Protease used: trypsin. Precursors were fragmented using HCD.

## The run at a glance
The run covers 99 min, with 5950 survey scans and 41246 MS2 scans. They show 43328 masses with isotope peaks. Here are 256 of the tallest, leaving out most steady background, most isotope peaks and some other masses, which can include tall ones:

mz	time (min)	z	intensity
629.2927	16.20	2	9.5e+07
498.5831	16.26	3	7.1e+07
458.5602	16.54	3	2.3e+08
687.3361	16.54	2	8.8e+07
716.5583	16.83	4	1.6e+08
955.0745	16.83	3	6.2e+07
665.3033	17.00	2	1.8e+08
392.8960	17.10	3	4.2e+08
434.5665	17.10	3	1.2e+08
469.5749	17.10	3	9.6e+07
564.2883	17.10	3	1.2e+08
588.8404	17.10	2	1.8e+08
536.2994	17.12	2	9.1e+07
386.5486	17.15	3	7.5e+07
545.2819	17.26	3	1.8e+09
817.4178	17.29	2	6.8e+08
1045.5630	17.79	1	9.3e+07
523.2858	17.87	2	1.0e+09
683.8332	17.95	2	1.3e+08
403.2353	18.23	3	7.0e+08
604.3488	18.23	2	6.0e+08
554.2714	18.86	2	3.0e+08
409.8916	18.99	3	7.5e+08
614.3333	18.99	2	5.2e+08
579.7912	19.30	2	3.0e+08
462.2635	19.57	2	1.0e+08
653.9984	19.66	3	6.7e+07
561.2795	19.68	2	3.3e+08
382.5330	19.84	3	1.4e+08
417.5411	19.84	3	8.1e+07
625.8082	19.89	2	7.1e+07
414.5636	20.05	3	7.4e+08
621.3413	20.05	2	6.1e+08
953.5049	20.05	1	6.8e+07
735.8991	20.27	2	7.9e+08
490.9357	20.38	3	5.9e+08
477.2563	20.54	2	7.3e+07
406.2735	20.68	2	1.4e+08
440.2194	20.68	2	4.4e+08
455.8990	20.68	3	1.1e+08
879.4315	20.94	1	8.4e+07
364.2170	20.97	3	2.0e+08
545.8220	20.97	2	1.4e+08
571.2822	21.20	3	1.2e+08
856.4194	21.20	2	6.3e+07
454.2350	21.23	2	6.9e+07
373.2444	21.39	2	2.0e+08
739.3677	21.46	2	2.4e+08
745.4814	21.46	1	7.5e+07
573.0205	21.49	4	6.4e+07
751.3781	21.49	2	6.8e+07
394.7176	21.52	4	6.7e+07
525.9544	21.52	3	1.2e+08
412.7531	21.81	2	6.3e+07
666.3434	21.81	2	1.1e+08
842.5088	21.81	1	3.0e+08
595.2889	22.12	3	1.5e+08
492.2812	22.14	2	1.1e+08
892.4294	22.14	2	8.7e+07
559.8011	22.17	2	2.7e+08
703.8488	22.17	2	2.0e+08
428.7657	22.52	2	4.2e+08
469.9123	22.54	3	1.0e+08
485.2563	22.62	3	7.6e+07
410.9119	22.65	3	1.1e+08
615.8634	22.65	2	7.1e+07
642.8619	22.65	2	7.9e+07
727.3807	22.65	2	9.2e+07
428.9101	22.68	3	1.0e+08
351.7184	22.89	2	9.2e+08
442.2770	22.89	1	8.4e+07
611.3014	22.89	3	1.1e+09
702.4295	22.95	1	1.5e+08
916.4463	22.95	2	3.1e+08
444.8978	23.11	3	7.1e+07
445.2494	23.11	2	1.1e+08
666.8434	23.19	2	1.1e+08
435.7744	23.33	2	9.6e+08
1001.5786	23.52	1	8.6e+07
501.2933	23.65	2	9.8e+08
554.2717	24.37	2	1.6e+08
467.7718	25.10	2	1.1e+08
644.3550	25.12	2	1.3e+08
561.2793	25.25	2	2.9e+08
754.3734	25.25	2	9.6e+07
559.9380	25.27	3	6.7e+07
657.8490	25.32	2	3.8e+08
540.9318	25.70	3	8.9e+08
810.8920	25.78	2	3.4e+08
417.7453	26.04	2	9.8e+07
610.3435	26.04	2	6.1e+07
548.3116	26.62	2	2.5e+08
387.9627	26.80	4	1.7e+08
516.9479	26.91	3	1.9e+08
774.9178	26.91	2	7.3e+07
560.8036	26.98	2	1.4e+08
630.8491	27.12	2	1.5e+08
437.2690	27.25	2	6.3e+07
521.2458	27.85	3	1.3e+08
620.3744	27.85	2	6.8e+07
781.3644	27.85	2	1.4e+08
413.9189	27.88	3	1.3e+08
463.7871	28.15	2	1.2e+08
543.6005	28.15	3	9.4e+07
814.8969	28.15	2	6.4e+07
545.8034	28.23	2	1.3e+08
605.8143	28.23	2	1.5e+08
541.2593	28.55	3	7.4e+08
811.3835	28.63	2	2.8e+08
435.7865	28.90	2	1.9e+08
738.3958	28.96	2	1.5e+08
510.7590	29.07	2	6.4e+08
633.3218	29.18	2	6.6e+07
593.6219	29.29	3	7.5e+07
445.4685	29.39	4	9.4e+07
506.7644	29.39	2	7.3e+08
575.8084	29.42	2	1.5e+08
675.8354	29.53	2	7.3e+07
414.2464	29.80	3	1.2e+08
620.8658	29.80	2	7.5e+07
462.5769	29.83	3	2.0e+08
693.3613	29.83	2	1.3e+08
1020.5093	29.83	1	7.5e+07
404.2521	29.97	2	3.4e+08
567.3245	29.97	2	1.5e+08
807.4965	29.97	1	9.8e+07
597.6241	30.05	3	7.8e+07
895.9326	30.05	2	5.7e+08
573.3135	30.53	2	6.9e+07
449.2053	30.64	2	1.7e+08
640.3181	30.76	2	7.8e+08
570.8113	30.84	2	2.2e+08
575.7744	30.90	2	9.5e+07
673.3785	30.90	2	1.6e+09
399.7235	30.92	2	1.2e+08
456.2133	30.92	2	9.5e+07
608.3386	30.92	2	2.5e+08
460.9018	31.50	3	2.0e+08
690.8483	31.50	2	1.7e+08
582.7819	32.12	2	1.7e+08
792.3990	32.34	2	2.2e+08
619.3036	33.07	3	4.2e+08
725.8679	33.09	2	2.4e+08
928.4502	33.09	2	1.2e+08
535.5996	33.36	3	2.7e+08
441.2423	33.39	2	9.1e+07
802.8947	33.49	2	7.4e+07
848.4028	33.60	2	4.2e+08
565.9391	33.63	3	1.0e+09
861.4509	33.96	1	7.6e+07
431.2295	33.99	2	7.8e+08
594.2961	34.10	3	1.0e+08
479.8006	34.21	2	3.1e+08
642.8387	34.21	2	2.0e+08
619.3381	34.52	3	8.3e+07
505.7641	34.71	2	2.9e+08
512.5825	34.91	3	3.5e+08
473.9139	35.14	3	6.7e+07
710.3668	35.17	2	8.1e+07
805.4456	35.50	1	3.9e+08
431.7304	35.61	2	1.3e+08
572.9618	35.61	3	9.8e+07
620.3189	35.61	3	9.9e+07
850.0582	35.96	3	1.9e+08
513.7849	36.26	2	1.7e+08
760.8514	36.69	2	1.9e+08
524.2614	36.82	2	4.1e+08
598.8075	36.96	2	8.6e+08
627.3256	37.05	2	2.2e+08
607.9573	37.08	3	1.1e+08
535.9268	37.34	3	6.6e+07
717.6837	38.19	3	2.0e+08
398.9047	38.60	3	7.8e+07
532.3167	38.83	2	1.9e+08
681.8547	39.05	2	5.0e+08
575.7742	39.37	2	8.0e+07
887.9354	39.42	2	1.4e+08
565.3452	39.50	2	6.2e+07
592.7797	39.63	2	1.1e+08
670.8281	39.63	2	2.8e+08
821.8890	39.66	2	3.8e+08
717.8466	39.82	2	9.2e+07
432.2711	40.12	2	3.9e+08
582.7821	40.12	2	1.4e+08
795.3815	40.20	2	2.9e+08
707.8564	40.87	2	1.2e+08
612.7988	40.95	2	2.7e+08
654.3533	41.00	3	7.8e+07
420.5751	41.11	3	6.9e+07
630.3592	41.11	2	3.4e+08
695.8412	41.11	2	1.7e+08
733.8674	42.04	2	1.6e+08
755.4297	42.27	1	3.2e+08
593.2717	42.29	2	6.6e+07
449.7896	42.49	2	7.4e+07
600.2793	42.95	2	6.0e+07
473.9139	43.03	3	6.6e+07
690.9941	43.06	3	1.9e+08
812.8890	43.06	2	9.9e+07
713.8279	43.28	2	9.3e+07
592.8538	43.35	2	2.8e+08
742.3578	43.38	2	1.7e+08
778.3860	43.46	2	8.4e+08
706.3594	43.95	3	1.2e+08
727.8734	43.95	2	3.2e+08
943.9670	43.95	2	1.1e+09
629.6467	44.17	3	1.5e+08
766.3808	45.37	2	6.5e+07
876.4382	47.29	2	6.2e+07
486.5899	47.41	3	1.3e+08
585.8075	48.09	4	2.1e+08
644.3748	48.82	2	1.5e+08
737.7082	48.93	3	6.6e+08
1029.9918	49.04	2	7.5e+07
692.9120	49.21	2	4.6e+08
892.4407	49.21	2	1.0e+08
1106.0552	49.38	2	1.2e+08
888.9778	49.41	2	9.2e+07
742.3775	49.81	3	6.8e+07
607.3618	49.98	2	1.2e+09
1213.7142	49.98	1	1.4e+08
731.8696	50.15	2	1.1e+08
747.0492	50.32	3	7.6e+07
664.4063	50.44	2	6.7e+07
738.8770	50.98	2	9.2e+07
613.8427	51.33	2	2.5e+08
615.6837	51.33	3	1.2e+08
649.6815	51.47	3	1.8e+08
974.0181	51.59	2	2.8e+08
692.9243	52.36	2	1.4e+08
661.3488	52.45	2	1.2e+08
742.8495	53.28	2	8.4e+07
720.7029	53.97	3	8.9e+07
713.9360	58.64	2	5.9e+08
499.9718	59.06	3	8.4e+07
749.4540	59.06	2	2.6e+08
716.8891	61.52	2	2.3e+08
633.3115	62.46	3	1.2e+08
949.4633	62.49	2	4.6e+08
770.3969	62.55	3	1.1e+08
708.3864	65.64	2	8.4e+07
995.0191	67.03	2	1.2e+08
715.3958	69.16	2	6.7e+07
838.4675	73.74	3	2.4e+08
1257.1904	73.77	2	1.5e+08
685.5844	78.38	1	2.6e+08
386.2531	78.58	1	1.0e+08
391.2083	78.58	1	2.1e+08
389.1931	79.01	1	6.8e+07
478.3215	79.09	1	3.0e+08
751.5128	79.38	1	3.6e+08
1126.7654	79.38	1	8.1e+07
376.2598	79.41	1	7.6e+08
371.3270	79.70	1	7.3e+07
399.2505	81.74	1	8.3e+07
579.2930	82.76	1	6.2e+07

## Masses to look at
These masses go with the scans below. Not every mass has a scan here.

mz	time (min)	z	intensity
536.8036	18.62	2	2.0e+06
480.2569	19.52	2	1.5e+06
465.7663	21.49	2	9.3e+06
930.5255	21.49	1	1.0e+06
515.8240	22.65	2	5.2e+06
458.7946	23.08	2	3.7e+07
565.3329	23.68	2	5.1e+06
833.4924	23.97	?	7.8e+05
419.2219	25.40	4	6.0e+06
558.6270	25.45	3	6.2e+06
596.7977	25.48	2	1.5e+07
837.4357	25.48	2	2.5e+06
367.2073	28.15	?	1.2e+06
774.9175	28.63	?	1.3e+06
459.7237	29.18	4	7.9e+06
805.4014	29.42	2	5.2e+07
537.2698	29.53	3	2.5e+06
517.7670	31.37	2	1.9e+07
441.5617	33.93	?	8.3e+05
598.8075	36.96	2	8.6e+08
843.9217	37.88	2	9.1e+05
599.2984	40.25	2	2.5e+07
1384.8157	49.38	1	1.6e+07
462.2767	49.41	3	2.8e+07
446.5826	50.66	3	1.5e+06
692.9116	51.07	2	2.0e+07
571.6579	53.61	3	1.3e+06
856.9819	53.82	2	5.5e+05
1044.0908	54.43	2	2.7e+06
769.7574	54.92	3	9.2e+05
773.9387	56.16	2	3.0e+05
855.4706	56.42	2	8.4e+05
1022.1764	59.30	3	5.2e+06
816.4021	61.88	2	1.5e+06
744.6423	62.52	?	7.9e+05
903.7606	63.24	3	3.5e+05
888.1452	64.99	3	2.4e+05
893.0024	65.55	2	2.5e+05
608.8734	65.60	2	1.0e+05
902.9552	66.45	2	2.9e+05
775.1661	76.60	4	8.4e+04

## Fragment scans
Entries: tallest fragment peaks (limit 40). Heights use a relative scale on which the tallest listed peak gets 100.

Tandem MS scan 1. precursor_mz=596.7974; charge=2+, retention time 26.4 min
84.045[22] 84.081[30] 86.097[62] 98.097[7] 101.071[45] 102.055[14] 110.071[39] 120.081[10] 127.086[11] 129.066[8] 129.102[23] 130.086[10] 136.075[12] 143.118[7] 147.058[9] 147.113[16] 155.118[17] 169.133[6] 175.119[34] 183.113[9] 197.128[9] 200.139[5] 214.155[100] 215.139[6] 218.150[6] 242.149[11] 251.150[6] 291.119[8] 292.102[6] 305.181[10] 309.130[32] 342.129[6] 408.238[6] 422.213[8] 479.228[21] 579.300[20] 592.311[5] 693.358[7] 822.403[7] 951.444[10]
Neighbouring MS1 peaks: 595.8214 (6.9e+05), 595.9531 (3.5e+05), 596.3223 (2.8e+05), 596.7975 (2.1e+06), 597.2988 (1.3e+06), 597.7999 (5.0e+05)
Ranking: unknown

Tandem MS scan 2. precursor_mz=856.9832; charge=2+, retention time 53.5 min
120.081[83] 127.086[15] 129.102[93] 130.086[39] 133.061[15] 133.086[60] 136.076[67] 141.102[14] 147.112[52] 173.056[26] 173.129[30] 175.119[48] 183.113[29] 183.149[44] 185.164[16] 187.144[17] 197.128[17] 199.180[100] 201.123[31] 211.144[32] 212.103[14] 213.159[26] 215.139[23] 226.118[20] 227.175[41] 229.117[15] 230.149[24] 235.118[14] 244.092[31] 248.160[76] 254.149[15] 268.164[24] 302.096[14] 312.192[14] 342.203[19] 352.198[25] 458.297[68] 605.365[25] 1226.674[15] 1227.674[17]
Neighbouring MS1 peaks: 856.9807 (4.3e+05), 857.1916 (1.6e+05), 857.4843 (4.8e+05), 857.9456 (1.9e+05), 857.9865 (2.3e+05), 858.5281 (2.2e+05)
Ranking:
#1 LLDQTSVTHLFPITK (90%)
Labelled peaks:
F immonium 120.081
y1-H2O 129.102
y1-NH3 130.086
y1 147.112
internal VT-CO 173.129
internal VT-H2O 183.113
internal PI-CO 183.149
internal IT-CO 187.144
internal IT-H2O 197.128
a2 199.180
internal VT 201.123
internal PI 211.144
internal IT 215.139
b2 227.175
internal LD 229.117
y2-H2O 230.149
internal DQ 244.092
y2 248.160
internal PIT 312.192
b3 342.203
internal THL 352.198
y4 458.297
y5 605.365
y11-NH3 1226.674
y11-NH3+i 1227.674

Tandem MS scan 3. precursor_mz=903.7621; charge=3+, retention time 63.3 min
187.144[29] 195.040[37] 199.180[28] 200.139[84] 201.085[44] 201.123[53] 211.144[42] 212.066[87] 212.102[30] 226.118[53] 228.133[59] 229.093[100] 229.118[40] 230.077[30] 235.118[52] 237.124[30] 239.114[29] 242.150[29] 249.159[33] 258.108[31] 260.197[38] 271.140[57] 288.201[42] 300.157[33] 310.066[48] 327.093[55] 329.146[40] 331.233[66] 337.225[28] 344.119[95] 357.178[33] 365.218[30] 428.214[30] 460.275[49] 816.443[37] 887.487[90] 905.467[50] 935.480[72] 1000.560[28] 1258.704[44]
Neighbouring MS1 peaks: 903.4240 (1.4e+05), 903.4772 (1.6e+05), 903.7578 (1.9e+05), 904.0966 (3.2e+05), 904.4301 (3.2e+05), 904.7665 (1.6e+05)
Ranking:
#1 NNDLEM[+15.9949]THFIEGEYLAEQVEAIK (90%)
Labelled peaks:
b2-NH3 212.066
b2 229.093
y2 260.197
internal IEG 300.157
b3-NH3 327.093
internal AEQ 329.146
y3 331.233
b3 344.119
internal EQV 357.178
internal AEQV 428.214
y4 460.275
y7 816.443
y8 887.487
y9 1000.560

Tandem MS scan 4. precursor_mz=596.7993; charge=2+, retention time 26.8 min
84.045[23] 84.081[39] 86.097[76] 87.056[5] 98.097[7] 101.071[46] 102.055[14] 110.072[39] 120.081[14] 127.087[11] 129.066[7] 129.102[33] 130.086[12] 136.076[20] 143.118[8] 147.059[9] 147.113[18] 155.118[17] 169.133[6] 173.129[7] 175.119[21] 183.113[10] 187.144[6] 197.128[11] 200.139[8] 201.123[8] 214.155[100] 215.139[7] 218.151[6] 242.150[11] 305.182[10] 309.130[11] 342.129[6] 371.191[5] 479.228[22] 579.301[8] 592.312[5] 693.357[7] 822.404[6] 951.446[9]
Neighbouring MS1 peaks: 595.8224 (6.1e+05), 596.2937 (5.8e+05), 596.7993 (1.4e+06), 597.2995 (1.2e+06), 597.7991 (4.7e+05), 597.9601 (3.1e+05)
Ranking: unidentified

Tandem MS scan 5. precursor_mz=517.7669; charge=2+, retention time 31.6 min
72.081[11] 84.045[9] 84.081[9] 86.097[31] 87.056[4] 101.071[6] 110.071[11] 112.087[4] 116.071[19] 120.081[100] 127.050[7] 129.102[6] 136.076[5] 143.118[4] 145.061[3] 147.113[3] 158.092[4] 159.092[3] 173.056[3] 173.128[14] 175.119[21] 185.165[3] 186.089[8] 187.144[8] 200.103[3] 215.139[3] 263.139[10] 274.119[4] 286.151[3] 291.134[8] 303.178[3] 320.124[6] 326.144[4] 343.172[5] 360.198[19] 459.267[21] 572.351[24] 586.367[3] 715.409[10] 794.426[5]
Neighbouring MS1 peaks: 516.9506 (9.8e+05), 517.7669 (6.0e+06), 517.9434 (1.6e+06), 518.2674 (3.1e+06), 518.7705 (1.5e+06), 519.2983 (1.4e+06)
Ranking:
#1 GDFE[+14.0157]LVGQR (85%)
Labelled peaks:
V immonium 72.081
Q-NH3 immonium 84.045
L/I immonium 86.097
Q immonium 101.071
R-NH3 immonium 112.087
F immonium 120.081
a2 145.061
y1-NH3 158.092
b2 173.056
y1 175.119
internal GQ 186.089
internal FE[+14.0157]-CO 263.139
y2-NH3 286.151
internal FE[+14.0157] 291.134
y2 303.178
b3 320.124
y3-NH3 343.172
y3 360.198
y4 459.267
y5 572.351
y6 715.409

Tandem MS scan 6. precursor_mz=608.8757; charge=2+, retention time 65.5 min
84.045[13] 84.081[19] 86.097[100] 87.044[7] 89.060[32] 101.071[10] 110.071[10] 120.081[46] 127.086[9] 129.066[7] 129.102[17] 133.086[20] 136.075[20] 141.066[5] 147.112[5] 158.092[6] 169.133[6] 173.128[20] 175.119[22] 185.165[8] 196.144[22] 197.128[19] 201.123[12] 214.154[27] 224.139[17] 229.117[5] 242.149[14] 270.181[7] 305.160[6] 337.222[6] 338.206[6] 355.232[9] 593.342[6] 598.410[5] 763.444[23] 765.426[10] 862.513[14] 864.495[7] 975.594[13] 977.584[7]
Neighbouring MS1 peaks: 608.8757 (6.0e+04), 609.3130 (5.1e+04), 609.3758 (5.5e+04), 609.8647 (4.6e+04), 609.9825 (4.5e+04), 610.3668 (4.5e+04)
Ranking:
#1 QLLVGLVTAFR (99%)
Labelled peaks:
Q-NH3 immonium 84.045
L/I immonium 86.097
a1 101.071
F immonium 120.081
y1-NH3 158.092
internal VT-CO 173.128
y1 175.119
internal VT 201.123
a2 214.154
b2-H2O 224.139
b2 242.149
internal LVG 270.181
y2-NH3 305.160
b3-H2O 337.222
b3-NH3 338.206
b3 355.232
y5 593.342
y7 763.444
y8 862.513
y9 975.594

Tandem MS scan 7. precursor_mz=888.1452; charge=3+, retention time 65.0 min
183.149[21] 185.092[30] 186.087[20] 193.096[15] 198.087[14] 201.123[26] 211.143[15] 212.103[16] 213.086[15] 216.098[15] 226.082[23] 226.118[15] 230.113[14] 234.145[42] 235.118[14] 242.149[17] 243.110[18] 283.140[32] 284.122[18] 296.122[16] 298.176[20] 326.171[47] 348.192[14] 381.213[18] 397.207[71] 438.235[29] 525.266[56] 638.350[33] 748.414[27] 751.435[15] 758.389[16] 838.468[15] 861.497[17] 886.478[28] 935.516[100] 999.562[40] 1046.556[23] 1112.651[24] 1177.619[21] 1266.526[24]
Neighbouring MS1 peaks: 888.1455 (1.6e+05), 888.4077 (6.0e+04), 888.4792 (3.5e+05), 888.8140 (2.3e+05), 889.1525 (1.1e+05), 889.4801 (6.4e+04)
Ranking:
#1 KPGQLQSFLLSGTQNQPSLLSGFSK (99%)
Labelled peaks:
internal PS 185.092
internal GQ 186.087
internal QS-H2O 198.087
internal LS 201.123
internal TQ-H2O 212.103
internal QS 216.098
internal QP 226.118
internal TQ 230.113
y2 234.145
internal QL 242.149
internal QN 243.110
internal PGQ 283.140
internal PSL 298.176
internal SFL 348.192
y3 381.213
y4 438.235
y5 525.266
y6 638.350
y7 751.435
y8 838.468
b8 886.478
y9 935.516
b9 999.562
y10-NH3 1046.556
b10 1112.651
y11 1177.619

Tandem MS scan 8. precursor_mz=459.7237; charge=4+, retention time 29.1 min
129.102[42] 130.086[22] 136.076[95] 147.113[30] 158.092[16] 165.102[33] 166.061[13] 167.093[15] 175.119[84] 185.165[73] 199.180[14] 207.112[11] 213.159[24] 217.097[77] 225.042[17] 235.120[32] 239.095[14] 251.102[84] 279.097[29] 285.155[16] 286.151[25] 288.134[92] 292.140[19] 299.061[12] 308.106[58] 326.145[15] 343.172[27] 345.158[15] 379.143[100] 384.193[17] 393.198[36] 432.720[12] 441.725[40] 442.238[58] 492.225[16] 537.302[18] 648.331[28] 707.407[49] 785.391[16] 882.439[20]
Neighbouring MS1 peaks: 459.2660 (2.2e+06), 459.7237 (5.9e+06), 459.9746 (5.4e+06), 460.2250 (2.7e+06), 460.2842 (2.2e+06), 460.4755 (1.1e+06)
Ranking:
#1 FC[+57.0215]ALIDYAPHSNK[+57.0215]DK (60%)
#2 FC[+57.0215]ALIDYAPHSNKD[+57.0215]K (10%)
The peaks do not settle the modification site.
Labelled peaks (best match):
y1-H2O 129.102
y1-NH3 130.086
Y immonium 136.076
y1 147.113
b2 308.106
internal C[+57.0215]AL 345.158
b3 379.143
y6-H2O(2+) 384.193
y6(2+) 393.198
y7-H2O(2+) 432.720
y7(2+) 441.725
b4 492.225
y5 648.331
y6 785.391
y7 882.439

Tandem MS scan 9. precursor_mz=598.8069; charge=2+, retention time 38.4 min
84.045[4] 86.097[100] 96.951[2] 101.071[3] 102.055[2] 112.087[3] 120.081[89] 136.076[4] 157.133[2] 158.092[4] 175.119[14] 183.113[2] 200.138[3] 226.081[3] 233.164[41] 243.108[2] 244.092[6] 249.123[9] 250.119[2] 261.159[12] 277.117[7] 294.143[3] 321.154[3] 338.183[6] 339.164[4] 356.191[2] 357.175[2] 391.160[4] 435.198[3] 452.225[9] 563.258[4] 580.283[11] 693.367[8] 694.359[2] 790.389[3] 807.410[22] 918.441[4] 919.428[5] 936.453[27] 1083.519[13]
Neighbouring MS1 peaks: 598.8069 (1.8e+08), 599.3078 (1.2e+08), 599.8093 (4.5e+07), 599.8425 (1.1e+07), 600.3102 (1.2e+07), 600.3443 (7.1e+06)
Ranking:
#1 IFENLQNYR (50%)
#2 LFENLQNYR (50%)
The sequence fits with Ile and with Leu.
Labelled peaks (best match):
E-H2O immonium 84.045
L/I immonium 86.097
Q immonium 101.071
E immonium 102.055
R-NH3 immonium 112.087
F immonium 120.081
Y immonium 136.076
y1-NH3 158.092
y1 175.119
internal EN-H2O 226.081
a2 233.164
internal QN 243.108
internal EN 244.092
internal FE-CO 249.123
b2 261.159
internal FE 277.117
y2-NH3 321.154
y2 338.183
internal ENL-H2O 339.164
internal NLQ 356.191
internal ENL 357.175
internal FEN 391.160
y3-NH3 435.198
y3 452.225
y4-NH3 563.258
y4 580.283
y5 693.367
y6-NH3 790.389
y6 807.410
y7-H2O 918.441
y7-NH3 919.428
y7 936.453
y8 1083.519

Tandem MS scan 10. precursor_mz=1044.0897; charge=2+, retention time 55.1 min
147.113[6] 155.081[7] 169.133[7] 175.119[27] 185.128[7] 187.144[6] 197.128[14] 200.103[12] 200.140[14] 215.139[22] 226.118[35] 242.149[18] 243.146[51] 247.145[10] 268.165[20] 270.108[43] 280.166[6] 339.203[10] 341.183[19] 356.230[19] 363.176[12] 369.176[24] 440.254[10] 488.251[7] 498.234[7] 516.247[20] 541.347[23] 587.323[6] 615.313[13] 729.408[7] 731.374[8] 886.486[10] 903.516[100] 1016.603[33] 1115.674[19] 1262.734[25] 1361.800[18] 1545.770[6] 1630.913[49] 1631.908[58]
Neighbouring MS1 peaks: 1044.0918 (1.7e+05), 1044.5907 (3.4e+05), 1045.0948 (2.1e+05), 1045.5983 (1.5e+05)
Ranking:
#1 AK[+43.0058]LTPGDVFVIPAGHPVAVR (80%)
#2 [+43.0058]-AKLTPGDVFVIPAGHPVAVR (10%)
The peaks do not settle the modification site.
Labelled peaks (best match):
internal PG 155.081
internal PV-CO 169.133
y1 175.119
internal LT-CO 187.144
internal PV 197.128
internal LT 215.139
b2-NH3 226.118
b2 243.146
internal VF 247.145
internal PVA 268.165
internal PGD 270.108
b3-NH3 339.203
b3 356.230
internal PAGH 363.176
internal PGDV 369.176
b4-NH3 440.254
internal PGDVF 516.247
y5 541.347
internal PGDVFV 615.313
y9-NH3 886.486
y9 903.516
y10 1016.603
y11 1115.674
y12 1262.734
y13 1361.800
y16 1630.913
y16+i 1631.908

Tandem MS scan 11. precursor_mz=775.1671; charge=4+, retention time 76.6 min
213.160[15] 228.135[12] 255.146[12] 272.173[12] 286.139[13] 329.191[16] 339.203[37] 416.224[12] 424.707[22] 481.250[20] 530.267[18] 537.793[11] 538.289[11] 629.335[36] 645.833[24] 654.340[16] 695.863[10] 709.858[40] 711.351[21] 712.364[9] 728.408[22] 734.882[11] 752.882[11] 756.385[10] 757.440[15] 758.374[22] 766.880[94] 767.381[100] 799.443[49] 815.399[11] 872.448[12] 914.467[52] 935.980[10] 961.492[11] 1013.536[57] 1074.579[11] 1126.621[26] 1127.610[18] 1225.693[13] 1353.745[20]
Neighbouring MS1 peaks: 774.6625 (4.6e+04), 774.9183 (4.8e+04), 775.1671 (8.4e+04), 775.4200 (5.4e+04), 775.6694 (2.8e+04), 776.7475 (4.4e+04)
Ranking:
#1 HAM[+15.9949]EIIHLLTDQNPIQVIVDAVVNSGPR at M+2 (95%)
Labelled peaks:
internal VI 213.160
internal QV 228.135
y2-NH3 255.146
y2 272.173
internal VDA 286.139
y3 329.191
internal PIQ 339.203
y4 416.224
b7(2+) 424.707
b8(2+) 481.250
y5 530.267
b9(2+) 537.793
y6 629.335
b11(2+) 645.833
b12(2+) 709.858
b6 711.351
y7 728.408
b13-NH3(2+) 758.374
b13(2+) 766.880
b13(2+)+i 767.381
y8 799.443
b14(2+) 815.399
y9 914.467
b16(2+) 935.980
b8 961.492
y10 1013.536
b9 1074.579
y11 1126.621
y12 1225.693
y13 1353.745

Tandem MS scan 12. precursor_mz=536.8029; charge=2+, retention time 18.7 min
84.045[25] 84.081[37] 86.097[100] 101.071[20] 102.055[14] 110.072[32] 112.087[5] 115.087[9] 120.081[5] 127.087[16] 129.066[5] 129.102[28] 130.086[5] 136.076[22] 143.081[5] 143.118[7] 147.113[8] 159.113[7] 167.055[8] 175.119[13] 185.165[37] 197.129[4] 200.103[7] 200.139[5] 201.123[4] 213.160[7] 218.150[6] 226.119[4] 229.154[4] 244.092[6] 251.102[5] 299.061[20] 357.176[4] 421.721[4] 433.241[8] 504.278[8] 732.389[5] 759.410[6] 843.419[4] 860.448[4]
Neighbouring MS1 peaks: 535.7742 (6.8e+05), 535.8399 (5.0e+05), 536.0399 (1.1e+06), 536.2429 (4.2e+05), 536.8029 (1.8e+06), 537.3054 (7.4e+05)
Ranking:
#1 VIQDIASQAK (99%)
Labelled peaks:
Q-NH3 immonium 84.045
K-NH3 immonium 84.081
L/I immonium 86.097
Q immonium 101.071
y1-H2O 129.102
y1-NH3 130.086
y1 147.113
a2 185.165
y2-H2O 200.139
y2-NH3 201.123
b2 213.160
y2 218.150
internal IQD 357.176
y8-H2O(2+) 421.721
y4 433.241
y5 504.278
y7 732.389
y8-NH3 843.419
y8 860.448

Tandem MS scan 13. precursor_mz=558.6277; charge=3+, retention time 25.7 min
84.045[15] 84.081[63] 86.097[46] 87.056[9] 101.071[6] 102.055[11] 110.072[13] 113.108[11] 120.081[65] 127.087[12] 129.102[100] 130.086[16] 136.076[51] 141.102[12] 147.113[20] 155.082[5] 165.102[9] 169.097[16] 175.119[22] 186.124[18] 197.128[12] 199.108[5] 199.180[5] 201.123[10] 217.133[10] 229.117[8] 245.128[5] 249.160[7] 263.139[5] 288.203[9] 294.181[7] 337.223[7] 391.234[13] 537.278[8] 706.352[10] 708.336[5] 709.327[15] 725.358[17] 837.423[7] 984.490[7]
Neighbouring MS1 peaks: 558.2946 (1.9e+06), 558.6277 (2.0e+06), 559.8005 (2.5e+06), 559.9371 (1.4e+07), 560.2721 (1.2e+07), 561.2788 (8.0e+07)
Ranking:
#1 GKEVYLFKGDQYAR (90%)
Labelled peaks:
E-H2O immonium 84.045
K-NH3 immonium 84.081
L/I immonium 86.097
Q immonium 101.071
E immonium 102.055
F immonium 120.081
Y immonium 136.076
b2-NH3 169.097
y1 175.119
b2 186.124
b4-NH3(2+) 199.108
y4 537.278
b12-NH3(2+) 706.352
y6 709.327
y7 837.423
y8 984.490

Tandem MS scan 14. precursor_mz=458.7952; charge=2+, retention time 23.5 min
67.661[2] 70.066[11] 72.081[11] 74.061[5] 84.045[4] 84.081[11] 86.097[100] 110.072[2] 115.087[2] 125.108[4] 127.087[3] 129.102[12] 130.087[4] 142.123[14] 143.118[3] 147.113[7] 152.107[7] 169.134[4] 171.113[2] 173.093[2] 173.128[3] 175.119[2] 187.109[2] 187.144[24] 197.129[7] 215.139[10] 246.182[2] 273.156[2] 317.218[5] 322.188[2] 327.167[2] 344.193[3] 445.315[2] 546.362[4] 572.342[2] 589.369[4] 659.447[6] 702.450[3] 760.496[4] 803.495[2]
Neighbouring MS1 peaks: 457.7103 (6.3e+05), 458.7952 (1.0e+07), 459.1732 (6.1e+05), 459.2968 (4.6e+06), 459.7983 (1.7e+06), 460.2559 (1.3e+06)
Ranking:
#1 LTLTK[+43.0058]AVK (70%)
Labelled peaks:
V immonium 72.081
T immonium 74.061
K-NH3 immonium 84.081
L/I immonium 86.097
y1-H2O 129.102
y1-NH3 130.087
internal AV-CO 143.118
y1 147.113
internal AV 171.113
a2 187.144
b2-H2O 197.129
b2 215.139
y2 246.182
internal TK[+43.0058] 273.156
y3 317.218
internal TK[+43.0058]A 344.193
y5-NH3 572.342
y5 589.369
y6 702.450
y7 803.495

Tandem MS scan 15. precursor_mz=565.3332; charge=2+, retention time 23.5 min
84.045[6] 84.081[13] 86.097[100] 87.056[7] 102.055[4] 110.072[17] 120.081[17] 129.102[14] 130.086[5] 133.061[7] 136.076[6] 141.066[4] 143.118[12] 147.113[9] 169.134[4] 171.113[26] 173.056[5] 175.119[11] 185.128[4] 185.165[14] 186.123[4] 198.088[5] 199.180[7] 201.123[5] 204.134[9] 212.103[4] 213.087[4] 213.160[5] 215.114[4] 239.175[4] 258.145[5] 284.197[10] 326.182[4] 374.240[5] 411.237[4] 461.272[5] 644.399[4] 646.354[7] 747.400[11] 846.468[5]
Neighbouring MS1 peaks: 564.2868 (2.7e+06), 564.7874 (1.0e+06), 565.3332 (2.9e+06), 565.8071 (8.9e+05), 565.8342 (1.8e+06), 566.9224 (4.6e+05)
Ranking:
#1 VAIVTGGASGIGK (98%)
Labelled peaks:
K-NH3 immonium 84.081
L/I immonium 86.097
y1-H2O 129.102
y1-NH3 130.086
a2 143.118
y1 147.113
b2 171.113
internal AI 185.128
internal IV-CO 185.165
y2-H2O 186.123
internal VT 201.123
y2 204.134
internal IV 213.160
y6-NH3(2+) 258.145
b3 284.197
y4 374.240
y5 461.272
y8 646.354
y9 747.400
y10 846.468

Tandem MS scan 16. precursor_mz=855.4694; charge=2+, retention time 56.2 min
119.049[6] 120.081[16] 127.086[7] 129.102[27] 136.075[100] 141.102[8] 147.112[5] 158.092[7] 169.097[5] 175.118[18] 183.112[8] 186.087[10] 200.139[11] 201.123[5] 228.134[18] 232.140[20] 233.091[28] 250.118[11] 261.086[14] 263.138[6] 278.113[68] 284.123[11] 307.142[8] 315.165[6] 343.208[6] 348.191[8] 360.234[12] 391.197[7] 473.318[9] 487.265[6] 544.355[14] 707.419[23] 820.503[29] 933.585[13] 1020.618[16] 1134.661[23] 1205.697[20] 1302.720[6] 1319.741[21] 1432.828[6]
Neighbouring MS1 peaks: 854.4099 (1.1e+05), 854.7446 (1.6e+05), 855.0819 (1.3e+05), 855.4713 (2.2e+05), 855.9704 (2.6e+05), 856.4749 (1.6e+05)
Ranking:
#1 YNLNANSIIYALKGR (50%)
#2 YNLNANSILYALKGR (50%)
The sequence fits with Ile and with Leu.
Labelled peaks (best match):
Y immonium 136.075
y1-NH3 158.092
y1 175.118
internal SI-H2O 183.112
internal NA 186.087
internal NL-CO 200.139
internal SI 201.123
internal NL 228.134
y2 232.140
a2 250.118
b2-NH3 261.086
b2 278.113
internal NSI 315.165
y3-NH3 343.208
internal IYA 348.191
y3 360.234
b3 391.197
y4 473.318
y5 544.355
y6 707.419
y7 820.503
y8 933.585
y9 1020.618
y10 1134.661
y11 1205.697
y12-NH3 1302.720
y12 1319.741
y13 1432.828

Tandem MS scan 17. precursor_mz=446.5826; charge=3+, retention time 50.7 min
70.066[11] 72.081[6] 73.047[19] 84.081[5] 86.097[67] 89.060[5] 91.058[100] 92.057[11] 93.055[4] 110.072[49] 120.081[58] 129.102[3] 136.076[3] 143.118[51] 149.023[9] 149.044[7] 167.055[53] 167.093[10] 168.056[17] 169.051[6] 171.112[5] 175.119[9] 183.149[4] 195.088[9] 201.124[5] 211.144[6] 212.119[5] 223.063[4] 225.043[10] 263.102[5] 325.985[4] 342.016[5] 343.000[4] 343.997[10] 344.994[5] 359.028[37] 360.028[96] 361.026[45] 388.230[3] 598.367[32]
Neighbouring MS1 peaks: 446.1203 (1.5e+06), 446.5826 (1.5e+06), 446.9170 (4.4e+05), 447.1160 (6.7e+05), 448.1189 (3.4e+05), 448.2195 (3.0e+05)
Ranking:
#1 GLFDLGHPLVNR (90%)
Labelled peaks:
P immonium 70.066
V immonium 72.081
L/I immonium 86.097
H immonium 110.072
F immonium 120.081
a2 143.118
b2 171.112
y1 175.119
y3 388.230
y5 598.367

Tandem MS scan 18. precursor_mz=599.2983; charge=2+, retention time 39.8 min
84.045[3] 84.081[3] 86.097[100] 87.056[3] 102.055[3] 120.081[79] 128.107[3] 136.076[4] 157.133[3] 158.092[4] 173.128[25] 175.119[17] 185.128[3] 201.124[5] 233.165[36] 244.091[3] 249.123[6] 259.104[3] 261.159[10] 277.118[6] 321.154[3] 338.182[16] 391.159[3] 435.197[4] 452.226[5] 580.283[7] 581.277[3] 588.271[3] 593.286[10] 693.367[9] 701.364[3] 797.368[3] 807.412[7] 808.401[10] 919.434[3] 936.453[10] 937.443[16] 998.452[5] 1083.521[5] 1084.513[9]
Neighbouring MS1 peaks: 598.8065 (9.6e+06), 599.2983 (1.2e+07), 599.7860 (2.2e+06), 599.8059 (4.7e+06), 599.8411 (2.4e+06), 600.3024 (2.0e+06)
Ranking:
#1 IFEN[+0.9840]LQNYR (50%)
#2 LFEN[+0.9840]LQNYR (50%)
The sequence fits with Ile and with Leu.
Labelled peaks (best match):
E-H2O immonium 84.045
L/I immonium 86.097
N immonium 87.056
E immonium 102.055
F immonium 120.081
Y immonium 136.076
y1-NH3 158.092
y1 175.119
a2 233.165
internal FE-CO 249.123
b2 261.159
internal FE 277.118
y2-NH3 321.154
y2 338.182
y3-NH3 435.197
y3 452.226
y4 580.283
y5 693.367
y6 808.401
y7-H2O 919.434
y7 937.443
y8 1084.513

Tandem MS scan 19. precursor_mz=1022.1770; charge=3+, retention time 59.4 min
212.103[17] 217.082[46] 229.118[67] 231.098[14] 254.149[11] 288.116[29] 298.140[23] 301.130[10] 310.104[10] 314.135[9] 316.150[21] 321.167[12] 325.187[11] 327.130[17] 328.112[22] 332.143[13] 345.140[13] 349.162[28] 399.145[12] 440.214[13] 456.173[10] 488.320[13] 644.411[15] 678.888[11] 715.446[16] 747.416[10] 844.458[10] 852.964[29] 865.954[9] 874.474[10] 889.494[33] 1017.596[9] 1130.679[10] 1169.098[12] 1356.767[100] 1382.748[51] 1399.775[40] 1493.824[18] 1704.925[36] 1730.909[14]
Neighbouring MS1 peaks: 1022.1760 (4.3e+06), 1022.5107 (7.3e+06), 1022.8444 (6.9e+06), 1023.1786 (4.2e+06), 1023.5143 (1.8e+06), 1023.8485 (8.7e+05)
Ranking:
#1 VESEAGLTETWNPNHPELK[+57.0215]C[+57.0215]AGVSLIR (30%)
#2 VESEAGLTETWNPNHPE[+57.0215]LKC[+57.0215]AGVSLIR (5%)
The peaks do not settle the modification site.
Labelled peaks (best match):
b2 229.118
b3-H2O 298.140
internal TET-H2O 314.135
b3 316.150
internal TET 332.143
internal SEAG 345.140
internal PNH 349.162
y4 488.320
y6 644.411
y7 715.446
y15-NH3(2+) 865.954
y15(2+) 874.474
y12-NH3 1382.748
y12 1399.775
y15-NH3 1730.909

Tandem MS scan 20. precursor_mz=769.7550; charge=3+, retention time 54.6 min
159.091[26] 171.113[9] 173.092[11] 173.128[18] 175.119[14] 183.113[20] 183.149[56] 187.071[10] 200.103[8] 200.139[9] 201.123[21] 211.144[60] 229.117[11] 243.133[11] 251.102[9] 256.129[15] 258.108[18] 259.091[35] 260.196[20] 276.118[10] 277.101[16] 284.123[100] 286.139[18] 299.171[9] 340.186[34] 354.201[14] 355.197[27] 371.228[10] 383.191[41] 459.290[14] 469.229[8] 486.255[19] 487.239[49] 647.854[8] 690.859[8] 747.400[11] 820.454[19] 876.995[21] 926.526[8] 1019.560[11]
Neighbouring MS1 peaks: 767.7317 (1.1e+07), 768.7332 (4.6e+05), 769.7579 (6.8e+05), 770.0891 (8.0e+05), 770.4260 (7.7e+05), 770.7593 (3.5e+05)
Ranking:
#1 ATPGEVLANAFGLRHSQVAQIK (90%)
Labelled peaks:
b2 173.092
y2 260.196
y3-NH3 371.228
y4 459.290
b14-NH3(2+) 690.859
y15(2+) 820.454
y16(2+) 876.995
y17(2+) 926.526
y19(2+) 1019.560

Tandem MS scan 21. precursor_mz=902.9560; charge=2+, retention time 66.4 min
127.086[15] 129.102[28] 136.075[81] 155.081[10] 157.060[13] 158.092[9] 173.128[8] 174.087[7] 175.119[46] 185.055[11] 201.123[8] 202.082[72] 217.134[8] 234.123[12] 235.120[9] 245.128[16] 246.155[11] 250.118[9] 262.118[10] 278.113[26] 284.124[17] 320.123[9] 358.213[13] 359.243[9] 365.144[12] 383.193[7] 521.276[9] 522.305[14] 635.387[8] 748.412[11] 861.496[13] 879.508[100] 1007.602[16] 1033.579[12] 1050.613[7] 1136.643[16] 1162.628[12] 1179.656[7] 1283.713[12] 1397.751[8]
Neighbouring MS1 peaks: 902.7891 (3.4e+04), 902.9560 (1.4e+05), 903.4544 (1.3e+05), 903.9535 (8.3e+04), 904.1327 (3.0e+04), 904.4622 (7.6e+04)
Ranking:
#1 SNYNFEK[+43.0058]PFLYLAR (30%)
Labelled peaks:
Y immonium 136.075
y1-NH3 158.092
a2 174.087
y1 175.119
b2-NH3 185.055
b2 202.082
internal PF-CO 217.134
internal NF-CO 234.123
internal PF 245.128
y2 246.155
internal NY-CO 250.118
internal NF 262.118
internal NY 278.113
internal PFL 358.213
y3 359.243
b3 365.144
internal PFLY 521.276
y4 522.305
y5 635.387
y7 879.508
y8-NH3 1033.579
y8 1050.613
y9-NH3 1162.628
y9 1179.656

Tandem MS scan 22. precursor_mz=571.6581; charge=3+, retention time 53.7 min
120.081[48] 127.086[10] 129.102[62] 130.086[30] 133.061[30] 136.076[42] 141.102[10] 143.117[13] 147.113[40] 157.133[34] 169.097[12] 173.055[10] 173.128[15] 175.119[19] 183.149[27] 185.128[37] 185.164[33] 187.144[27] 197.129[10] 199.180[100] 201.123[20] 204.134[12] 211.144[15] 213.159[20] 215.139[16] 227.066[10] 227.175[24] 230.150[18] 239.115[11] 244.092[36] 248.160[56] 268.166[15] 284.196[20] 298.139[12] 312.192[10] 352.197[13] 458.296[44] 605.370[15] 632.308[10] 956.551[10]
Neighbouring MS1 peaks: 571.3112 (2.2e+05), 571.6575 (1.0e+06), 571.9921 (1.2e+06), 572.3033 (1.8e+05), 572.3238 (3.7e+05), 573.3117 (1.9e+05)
Same neutral mass as scan 2, at another charge and at about the same time. The peaks in common include scan 2's b2, y1, y2, y4 and y5.
Ranking:
#1 LLDQTSVTHLFPITK (90%)
Labelled peaks:
F immonium 120.081
y1-H2O 129.102
y1-NH3 130.086
y1 147.113
a2 199.180
b2 227.175
y2-H2O 230.150
y2 248.160
internal PIT 312.192
internal THL 352.197
y4 458.296
y5 605.370
y8 956.551

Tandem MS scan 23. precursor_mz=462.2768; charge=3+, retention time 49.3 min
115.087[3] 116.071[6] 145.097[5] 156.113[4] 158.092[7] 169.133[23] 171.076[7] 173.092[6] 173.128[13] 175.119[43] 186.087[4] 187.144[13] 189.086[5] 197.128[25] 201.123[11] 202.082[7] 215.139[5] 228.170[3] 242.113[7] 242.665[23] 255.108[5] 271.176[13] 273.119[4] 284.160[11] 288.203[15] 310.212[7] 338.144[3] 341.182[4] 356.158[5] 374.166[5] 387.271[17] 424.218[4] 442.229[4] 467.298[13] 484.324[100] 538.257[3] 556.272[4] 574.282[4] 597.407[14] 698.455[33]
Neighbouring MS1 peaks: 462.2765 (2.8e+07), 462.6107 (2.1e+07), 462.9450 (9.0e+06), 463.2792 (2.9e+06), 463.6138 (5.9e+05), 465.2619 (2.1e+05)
Ranking:
#1 ISTANSLTLPVLR (99%)
Labelled peaks:
internal TA-CO 145.097
y1-NH3 158.092
internal PV-CO 169.133
internal ST-H2O 171.076
internal TA 173.092
a2 173.128
y1 175.119
internal AN 186.087
internal LT-CO 187.144
internal ST 189.086
internal PV 197.128
b2 201.123
internal NS 202.082
internal LT 215.139
y4(2+) 242.665
internal ANS-H2O 255.108
y2-NH3 271.176
internal ANS 273.119
b3-H2O 284.160
y2 288.203
internal LPV 310.212
internal STAN 374.166
y3 387.271
y4-NH3 467.298
y4 484.324
b6-H2O 556.272
b6 574.282
y5 597.407
y6 698.455

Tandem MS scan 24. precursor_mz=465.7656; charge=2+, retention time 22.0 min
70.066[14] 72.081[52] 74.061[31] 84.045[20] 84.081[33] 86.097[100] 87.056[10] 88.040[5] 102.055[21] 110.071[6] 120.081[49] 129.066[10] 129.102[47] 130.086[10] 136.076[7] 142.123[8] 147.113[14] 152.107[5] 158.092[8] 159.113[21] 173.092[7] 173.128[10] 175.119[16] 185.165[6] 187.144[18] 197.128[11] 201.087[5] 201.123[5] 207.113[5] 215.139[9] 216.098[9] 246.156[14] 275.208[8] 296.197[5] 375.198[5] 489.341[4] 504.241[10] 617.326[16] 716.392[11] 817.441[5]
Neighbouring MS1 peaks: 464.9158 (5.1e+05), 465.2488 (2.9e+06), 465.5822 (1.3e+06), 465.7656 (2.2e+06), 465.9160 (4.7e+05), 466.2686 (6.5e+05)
Ranking:
#1 LTVIEEAR (99%)
Labelled peaks:
V immonium 72.081
T immonium 74.061
E-H2O immonium 84.045
L/I immonium 86.097
E immonium 102.055
y1-NH3 158.092
internal EA-CO 173.092
internal TV-CO 173.128
y1 175.119
a2 187.144
b2-H2O 197.128
internal EA 201.087
internal TV 201.123
b2 215.139
y2 246.156
b3-H2O 296.197
y3 375.198
y4 504.241
y5 617.326
y6 716.392
y7 817.441

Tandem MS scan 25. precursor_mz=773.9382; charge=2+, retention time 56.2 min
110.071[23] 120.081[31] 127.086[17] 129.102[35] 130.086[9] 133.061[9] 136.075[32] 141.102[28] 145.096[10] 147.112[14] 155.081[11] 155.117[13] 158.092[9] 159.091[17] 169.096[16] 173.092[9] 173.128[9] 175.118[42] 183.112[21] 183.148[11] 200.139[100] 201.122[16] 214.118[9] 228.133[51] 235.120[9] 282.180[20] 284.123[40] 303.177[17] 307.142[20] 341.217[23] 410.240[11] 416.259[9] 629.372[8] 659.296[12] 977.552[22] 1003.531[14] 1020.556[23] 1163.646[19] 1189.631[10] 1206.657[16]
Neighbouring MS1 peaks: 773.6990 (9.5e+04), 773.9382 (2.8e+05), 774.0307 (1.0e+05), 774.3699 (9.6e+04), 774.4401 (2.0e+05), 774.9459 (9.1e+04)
Ranking:
#1 NLLSVGYK[+43.0058]NVIGAR (75%)
Labelled peaks:
Y immonium 136.075
y1-NH3 158.092
internal LS-CO 173.128
y1 175.118
internal LS-H2O 183.112
a2 200.139
internal LS 201.122
internal NV 214.118
b2 228.133
y3 303.177
b3 341.217
b4-H2O 410.240
y4 416.259
y6 629.372
y9-NH3 1003.531
y9 1020.556
y11-NH3 1189.631
y11 1206.657

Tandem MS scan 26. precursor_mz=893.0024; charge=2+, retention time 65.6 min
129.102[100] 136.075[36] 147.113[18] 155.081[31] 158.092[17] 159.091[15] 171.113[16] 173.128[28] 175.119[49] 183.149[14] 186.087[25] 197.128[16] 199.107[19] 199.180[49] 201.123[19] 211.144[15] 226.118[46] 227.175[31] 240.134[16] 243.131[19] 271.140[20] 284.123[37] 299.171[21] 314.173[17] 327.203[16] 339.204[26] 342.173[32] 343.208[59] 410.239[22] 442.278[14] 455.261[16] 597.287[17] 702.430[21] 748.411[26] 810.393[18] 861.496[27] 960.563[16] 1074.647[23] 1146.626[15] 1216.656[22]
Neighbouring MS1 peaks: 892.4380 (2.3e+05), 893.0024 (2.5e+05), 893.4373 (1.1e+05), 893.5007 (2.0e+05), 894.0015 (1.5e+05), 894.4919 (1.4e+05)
Ranking:
#1 IGVNAIPQIEEVNIFK at M+1 (65%)
Labelled peaks:
y1-H2O 129.102
y1 147.113
b2 171.113
b5 455.261
b11-H2O 1146.626
y10 1216.656

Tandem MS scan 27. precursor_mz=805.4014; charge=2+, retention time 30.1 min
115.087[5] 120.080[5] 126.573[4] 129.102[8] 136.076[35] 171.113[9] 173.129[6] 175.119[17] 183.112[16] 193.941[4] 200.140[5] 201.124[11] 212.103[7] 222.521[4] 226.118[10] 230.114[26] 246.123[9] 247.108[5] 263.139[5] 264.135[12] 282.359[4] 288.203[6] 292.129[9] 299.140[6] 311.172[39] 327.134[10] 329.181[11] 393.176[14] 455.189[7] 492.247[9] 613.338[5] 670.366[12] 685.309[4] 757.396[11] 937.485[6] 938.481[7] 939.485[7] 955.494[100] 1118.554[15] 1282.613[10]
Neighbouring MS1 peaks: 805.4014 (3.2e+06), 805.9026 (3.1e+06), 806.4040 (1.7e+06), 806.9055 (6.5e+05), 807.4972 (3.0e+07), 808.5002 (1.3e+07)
Ranking:
#1 VTQYYPTSGPGGNLR (99%)
Labelled peaks:
Y immonium 136.076
a2 173.129
y1 175.119
b2-H2O 183.112
b2 201.124
internal GPG 212.103
internal TQ 230.114
internal QY-CO 264.135
y2 288.203
internal QY 292.129
internal YY-CO 299.140
b3-H2O 311.172
internal YY 327.134
b3 329.181
internal TQY 393.176
internal QYY 455.189
b4 492.247
y6 613.338
y7 670.366
y8 757.396
y10-H2O 937.485
y10-H2O+i 938.481
y10-H2O+2i 939.485
y10 955.494
y11 1118.554

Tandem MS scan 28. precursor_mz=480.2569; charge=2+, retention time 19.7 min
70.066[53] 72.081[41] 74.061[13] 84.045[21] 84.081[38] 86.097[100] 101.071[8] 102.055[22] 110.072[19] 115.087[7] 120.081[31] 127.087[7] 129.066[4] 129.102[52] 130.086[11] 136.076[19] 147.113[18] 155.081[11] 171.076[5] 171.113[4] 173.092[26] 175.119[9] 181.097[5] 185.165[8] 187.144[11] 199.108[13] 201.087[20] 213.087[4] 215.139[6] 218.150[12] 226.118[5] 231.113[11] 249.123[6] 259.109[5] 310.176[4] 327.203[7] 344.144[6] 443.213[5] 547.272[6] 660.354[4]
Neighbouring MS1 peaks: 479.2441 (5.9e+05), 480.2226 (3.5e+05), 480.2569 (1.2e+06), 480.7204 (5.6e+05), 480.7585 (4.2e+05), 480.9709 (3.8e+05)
Ranking:
#1 AEVIDDVAK (99%)
Labelled peaks:
V immonium 72.081
E-H2O immonium 84.045
K-NH3 immonium 84.081
L/I immonium 86.097
E immonium 102.055
y1-H2O 129.102
y1-NH3 130.086
y1 147.113
a2 173.092
b2 201.087
y2 218.150
internal IDD 344.144
internal VIDD 443.213
y5 547.272
y6 660.354

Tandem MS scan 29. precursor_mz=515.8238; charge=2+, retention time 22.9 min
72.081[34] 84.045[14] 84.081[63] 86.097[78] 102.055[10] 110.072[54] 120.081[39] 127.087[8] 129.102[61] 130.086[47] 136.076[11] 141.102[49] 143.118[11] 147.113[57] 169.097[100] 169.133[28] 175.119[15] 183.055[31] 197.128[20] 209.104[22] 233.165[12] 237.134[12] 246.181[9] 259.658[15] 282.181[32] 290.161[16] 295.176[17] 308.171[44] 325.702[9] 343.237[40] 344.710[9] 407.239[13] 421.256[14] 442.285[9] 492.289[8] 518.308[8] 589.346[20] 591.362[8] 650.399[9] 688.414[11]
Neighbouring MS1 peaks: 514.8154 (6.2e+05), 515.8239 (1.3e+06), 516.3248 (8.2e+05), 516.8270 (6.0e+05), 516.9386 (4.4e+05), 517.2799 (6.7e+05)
Ranking:
#1 PAIVHAVPVK (99%)
Labelled peaks:
V immonium 72.081
K-NH3 immonium 84.081
L/I immonium 86.097
H immonium 110.072
y1-H2O 129.102
y1-NH3 130.086
a2 141.102
y1 147.113
b2 169.097
internal VP-CO 169.133
internal VP 197.128
internal HA 209.104
internal VH 237.134
y2 246.181
b5(2+) 259.658
b3 282.181
b6(2+) 295.176
internal VHA 308.171
y6(2+) 325.702
y3 343.237
b7(2+) 344.710
internal VHAV 407.239
internal AIVH 421.256
b5 518.308
b6 589.346
y6 650.399
b7 688.414

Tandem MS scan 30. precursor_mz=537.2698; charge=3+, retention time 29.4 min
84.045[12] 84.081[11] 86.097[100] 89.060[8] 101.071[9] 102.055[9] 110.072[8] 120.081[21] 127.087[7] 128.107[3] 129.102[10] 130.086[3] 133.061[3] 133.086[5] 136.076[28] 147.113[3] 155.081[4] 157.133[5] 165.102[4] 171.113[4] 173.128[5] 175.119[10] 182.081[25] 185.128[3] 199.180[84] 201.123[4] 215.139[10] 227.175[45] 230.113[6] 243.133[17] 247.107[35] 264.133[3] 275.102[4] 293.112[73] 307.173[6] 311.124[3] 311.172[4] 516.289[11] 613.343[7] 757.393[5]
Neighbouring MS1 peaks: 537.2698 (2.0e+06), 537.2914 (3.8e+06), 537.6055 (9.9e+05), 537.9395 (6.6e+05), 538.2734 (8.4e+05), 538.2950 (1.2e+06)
Same neutral mass as scan 27, at another charge. The peaks in common include that scan's b2, y1, y6 and y8.
Ranking:
#1 VTQYYPTSGPGGNLR (90%)
Labelled peaks:
Q-NH3 immonium 84.045
L/I immonium 86.097
Q immonium 101.071
Y immonium 136.076
a2 173.128
y1 175.119
b2 201.123
y6(2+) 307.173
b3-H2O 311.172
y5 516.289
y6 613.343
y8 757.393

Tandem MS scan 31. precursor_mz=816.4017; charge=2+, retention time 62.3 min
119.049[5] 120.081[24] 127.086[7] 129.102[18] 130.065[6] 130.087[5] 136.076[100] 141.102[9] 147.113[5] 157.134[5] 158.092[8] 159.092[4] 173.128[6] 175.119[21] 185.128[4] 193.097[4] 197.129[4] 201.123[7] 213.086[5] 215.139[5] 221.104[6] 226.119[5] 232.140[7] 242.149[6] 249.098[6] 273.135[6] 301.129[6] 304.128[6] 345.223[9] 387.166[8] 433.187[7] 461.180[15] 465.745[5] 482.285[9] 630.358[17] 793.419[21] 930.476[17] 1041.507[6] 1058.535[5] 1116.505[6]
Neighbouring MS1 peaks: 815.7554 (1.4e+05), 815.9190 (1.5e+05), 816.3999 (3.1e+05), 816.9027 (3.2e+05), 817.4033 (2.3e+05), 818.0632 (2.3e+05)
Ranking:
#1 [-17.0265]-QWYLQHYGVEIGR (99%)
Labelled peaks:
Y immonium 136.076
y1-NH3 158.092
W immonium 159.092
y1 175.119
y2 232.140
internal LQ 242.149
internal HY-CO 273.135
internal HY 301.129
y3 345.223
a3 433.187
b3 461.180
y8(2+) 465.745
y6 630.358
y7 793.419
y8 930.476
y9-NH3 1041.507
y9 1058.535

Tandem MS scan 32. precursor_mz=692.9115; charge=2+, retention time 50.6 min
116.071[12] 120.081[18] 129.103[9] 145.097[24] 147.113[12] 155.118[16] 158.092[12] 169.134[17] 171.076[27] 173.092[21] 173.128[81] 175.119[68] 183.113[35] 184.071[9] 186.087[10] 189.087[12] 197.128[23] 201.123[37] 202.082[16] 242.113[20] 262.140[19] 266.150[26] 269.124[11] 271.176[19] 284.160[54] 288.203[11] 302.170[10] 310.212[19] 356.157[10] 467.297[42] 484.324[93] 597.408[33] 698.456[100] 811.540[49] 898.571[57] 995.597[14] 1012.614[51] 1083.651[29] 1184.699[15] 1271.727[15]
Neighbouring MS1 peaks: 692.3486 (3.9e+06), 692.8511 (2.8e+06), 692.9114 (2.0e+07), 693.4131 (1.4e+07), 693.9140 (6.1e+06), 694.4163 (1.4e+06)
The same neutral mass as scan 23, at another charge. Recurring here: that scan's b2, y1, y2, y4, y5 and y6.
Ranking:
#1 ISTANSLTLPVLR (99%)
Labelled peaks:
internal TA-CO 145.097
y1-NH3 158.092
internal PV-CO 169.134
internal ST-H2O 171.076
internal TA 173.092
a2 173.128
y1 175.119
b2-H2O 183.113
internal NS-H2O 184.071
internal AN 186.087
internal ST 189.087
internal PV 197.128
b2 201.123
internal NS 202.082
y2-NH3 271.176
b3-H2O 284.160
y2 288.203
b3 302.170
internal LPV 310.212
y4-NH3 467.297
y4 484.324
y5 597.408
y6 698.456
y7 811.540
y8 898.571
y9 1012.614
y10 1083.651
y11 1184.699
y12 1271.727

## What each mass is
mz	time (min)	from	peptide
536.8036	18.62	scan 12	VIQDIASQAK
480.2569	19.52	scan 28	AEVIDDVAK
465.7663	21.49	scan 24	LTVIEEAR
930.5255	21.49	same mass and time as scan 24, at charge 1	LTVIEEAR
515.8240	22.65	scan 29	PAIVHAVPVK
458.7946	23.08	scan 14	LTLTK[+43.0058]AVK (uncertain)
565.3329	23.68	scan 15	VAIVTGGASGIGK
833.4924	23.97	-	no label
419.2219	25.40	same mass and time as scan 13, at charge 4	GKEVYLFKGDQYAR
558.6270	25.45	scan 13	GKEVYLFKGDQYAR
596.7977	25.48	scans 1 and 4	no label
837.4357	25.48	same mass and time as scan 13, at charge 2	GKEVYLFKGDQYAR
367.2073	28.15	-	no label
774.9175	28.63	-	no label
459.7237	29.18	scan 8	FC[+57.0215]ALIDYAPHSNK[+57.0215]DK (uncertain)
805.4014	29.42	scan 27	VTQYYPTSGPGGNLR
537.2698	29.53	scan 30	VTQYYPTSGPGGNLR
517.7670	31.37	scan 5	GDFE[+14.0157]LVGQR
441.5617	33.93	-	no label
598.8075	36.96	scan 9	IFENLQNYR (I or L uncertain)
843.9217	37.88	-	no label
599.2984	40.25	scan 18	IFEN[+0.9840]LQNYR (I or L uncertain)
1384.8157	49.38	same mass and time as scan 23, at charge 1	ISTANSLTLPVLR
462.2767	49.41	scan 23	ISTANSLTLPVLR
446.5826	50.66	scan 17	GLFDLGHPLVNR
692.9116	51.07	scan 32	ISTANSLTLPVLR
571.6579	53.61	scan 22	LLDQTSVTHLFPITK
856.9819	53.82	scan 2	LLDQTSVTHLFPITK
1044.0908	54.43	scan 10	AK[+43.0058]LTPGDVFVIPAGHPVAVR (site uncertain)
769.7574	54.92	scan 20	ATPGEVLANAFGLRHSQVAQIK
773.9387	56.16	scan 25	NLLSVGYK[+43.0058]NVIGAR (uncertain)
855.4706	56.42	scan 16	YNLNANSIIYALKGR (I or L uncertain)
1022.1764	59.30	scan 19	VESEAGLTETWNPNHPELK[+57.0215]C[+57.0215]AGVSLIR (only a guess)
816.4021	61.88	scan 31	[-17.0265]-QWYLQHYGVEIGR
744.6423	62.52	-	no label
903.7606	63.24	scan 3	NNDLEM[+15.9949]THFIEGEYLAEQVEAIK
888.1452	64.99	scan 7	KPGQLQSFLLSGTQNQPSLLSGFSK
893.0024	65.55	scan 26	IGVNAIPQIEEVNIFK at M+1 (uncertain)
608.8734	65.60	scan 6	QLLVGLVTAFR
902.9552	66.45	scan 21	SNYNFEK[+43.0058]PFLYLAR (only a guess)
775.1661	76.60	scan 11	HAM[+15.9949]EIIHLLTDQNPIQVIVDAVVNSGPR at M+2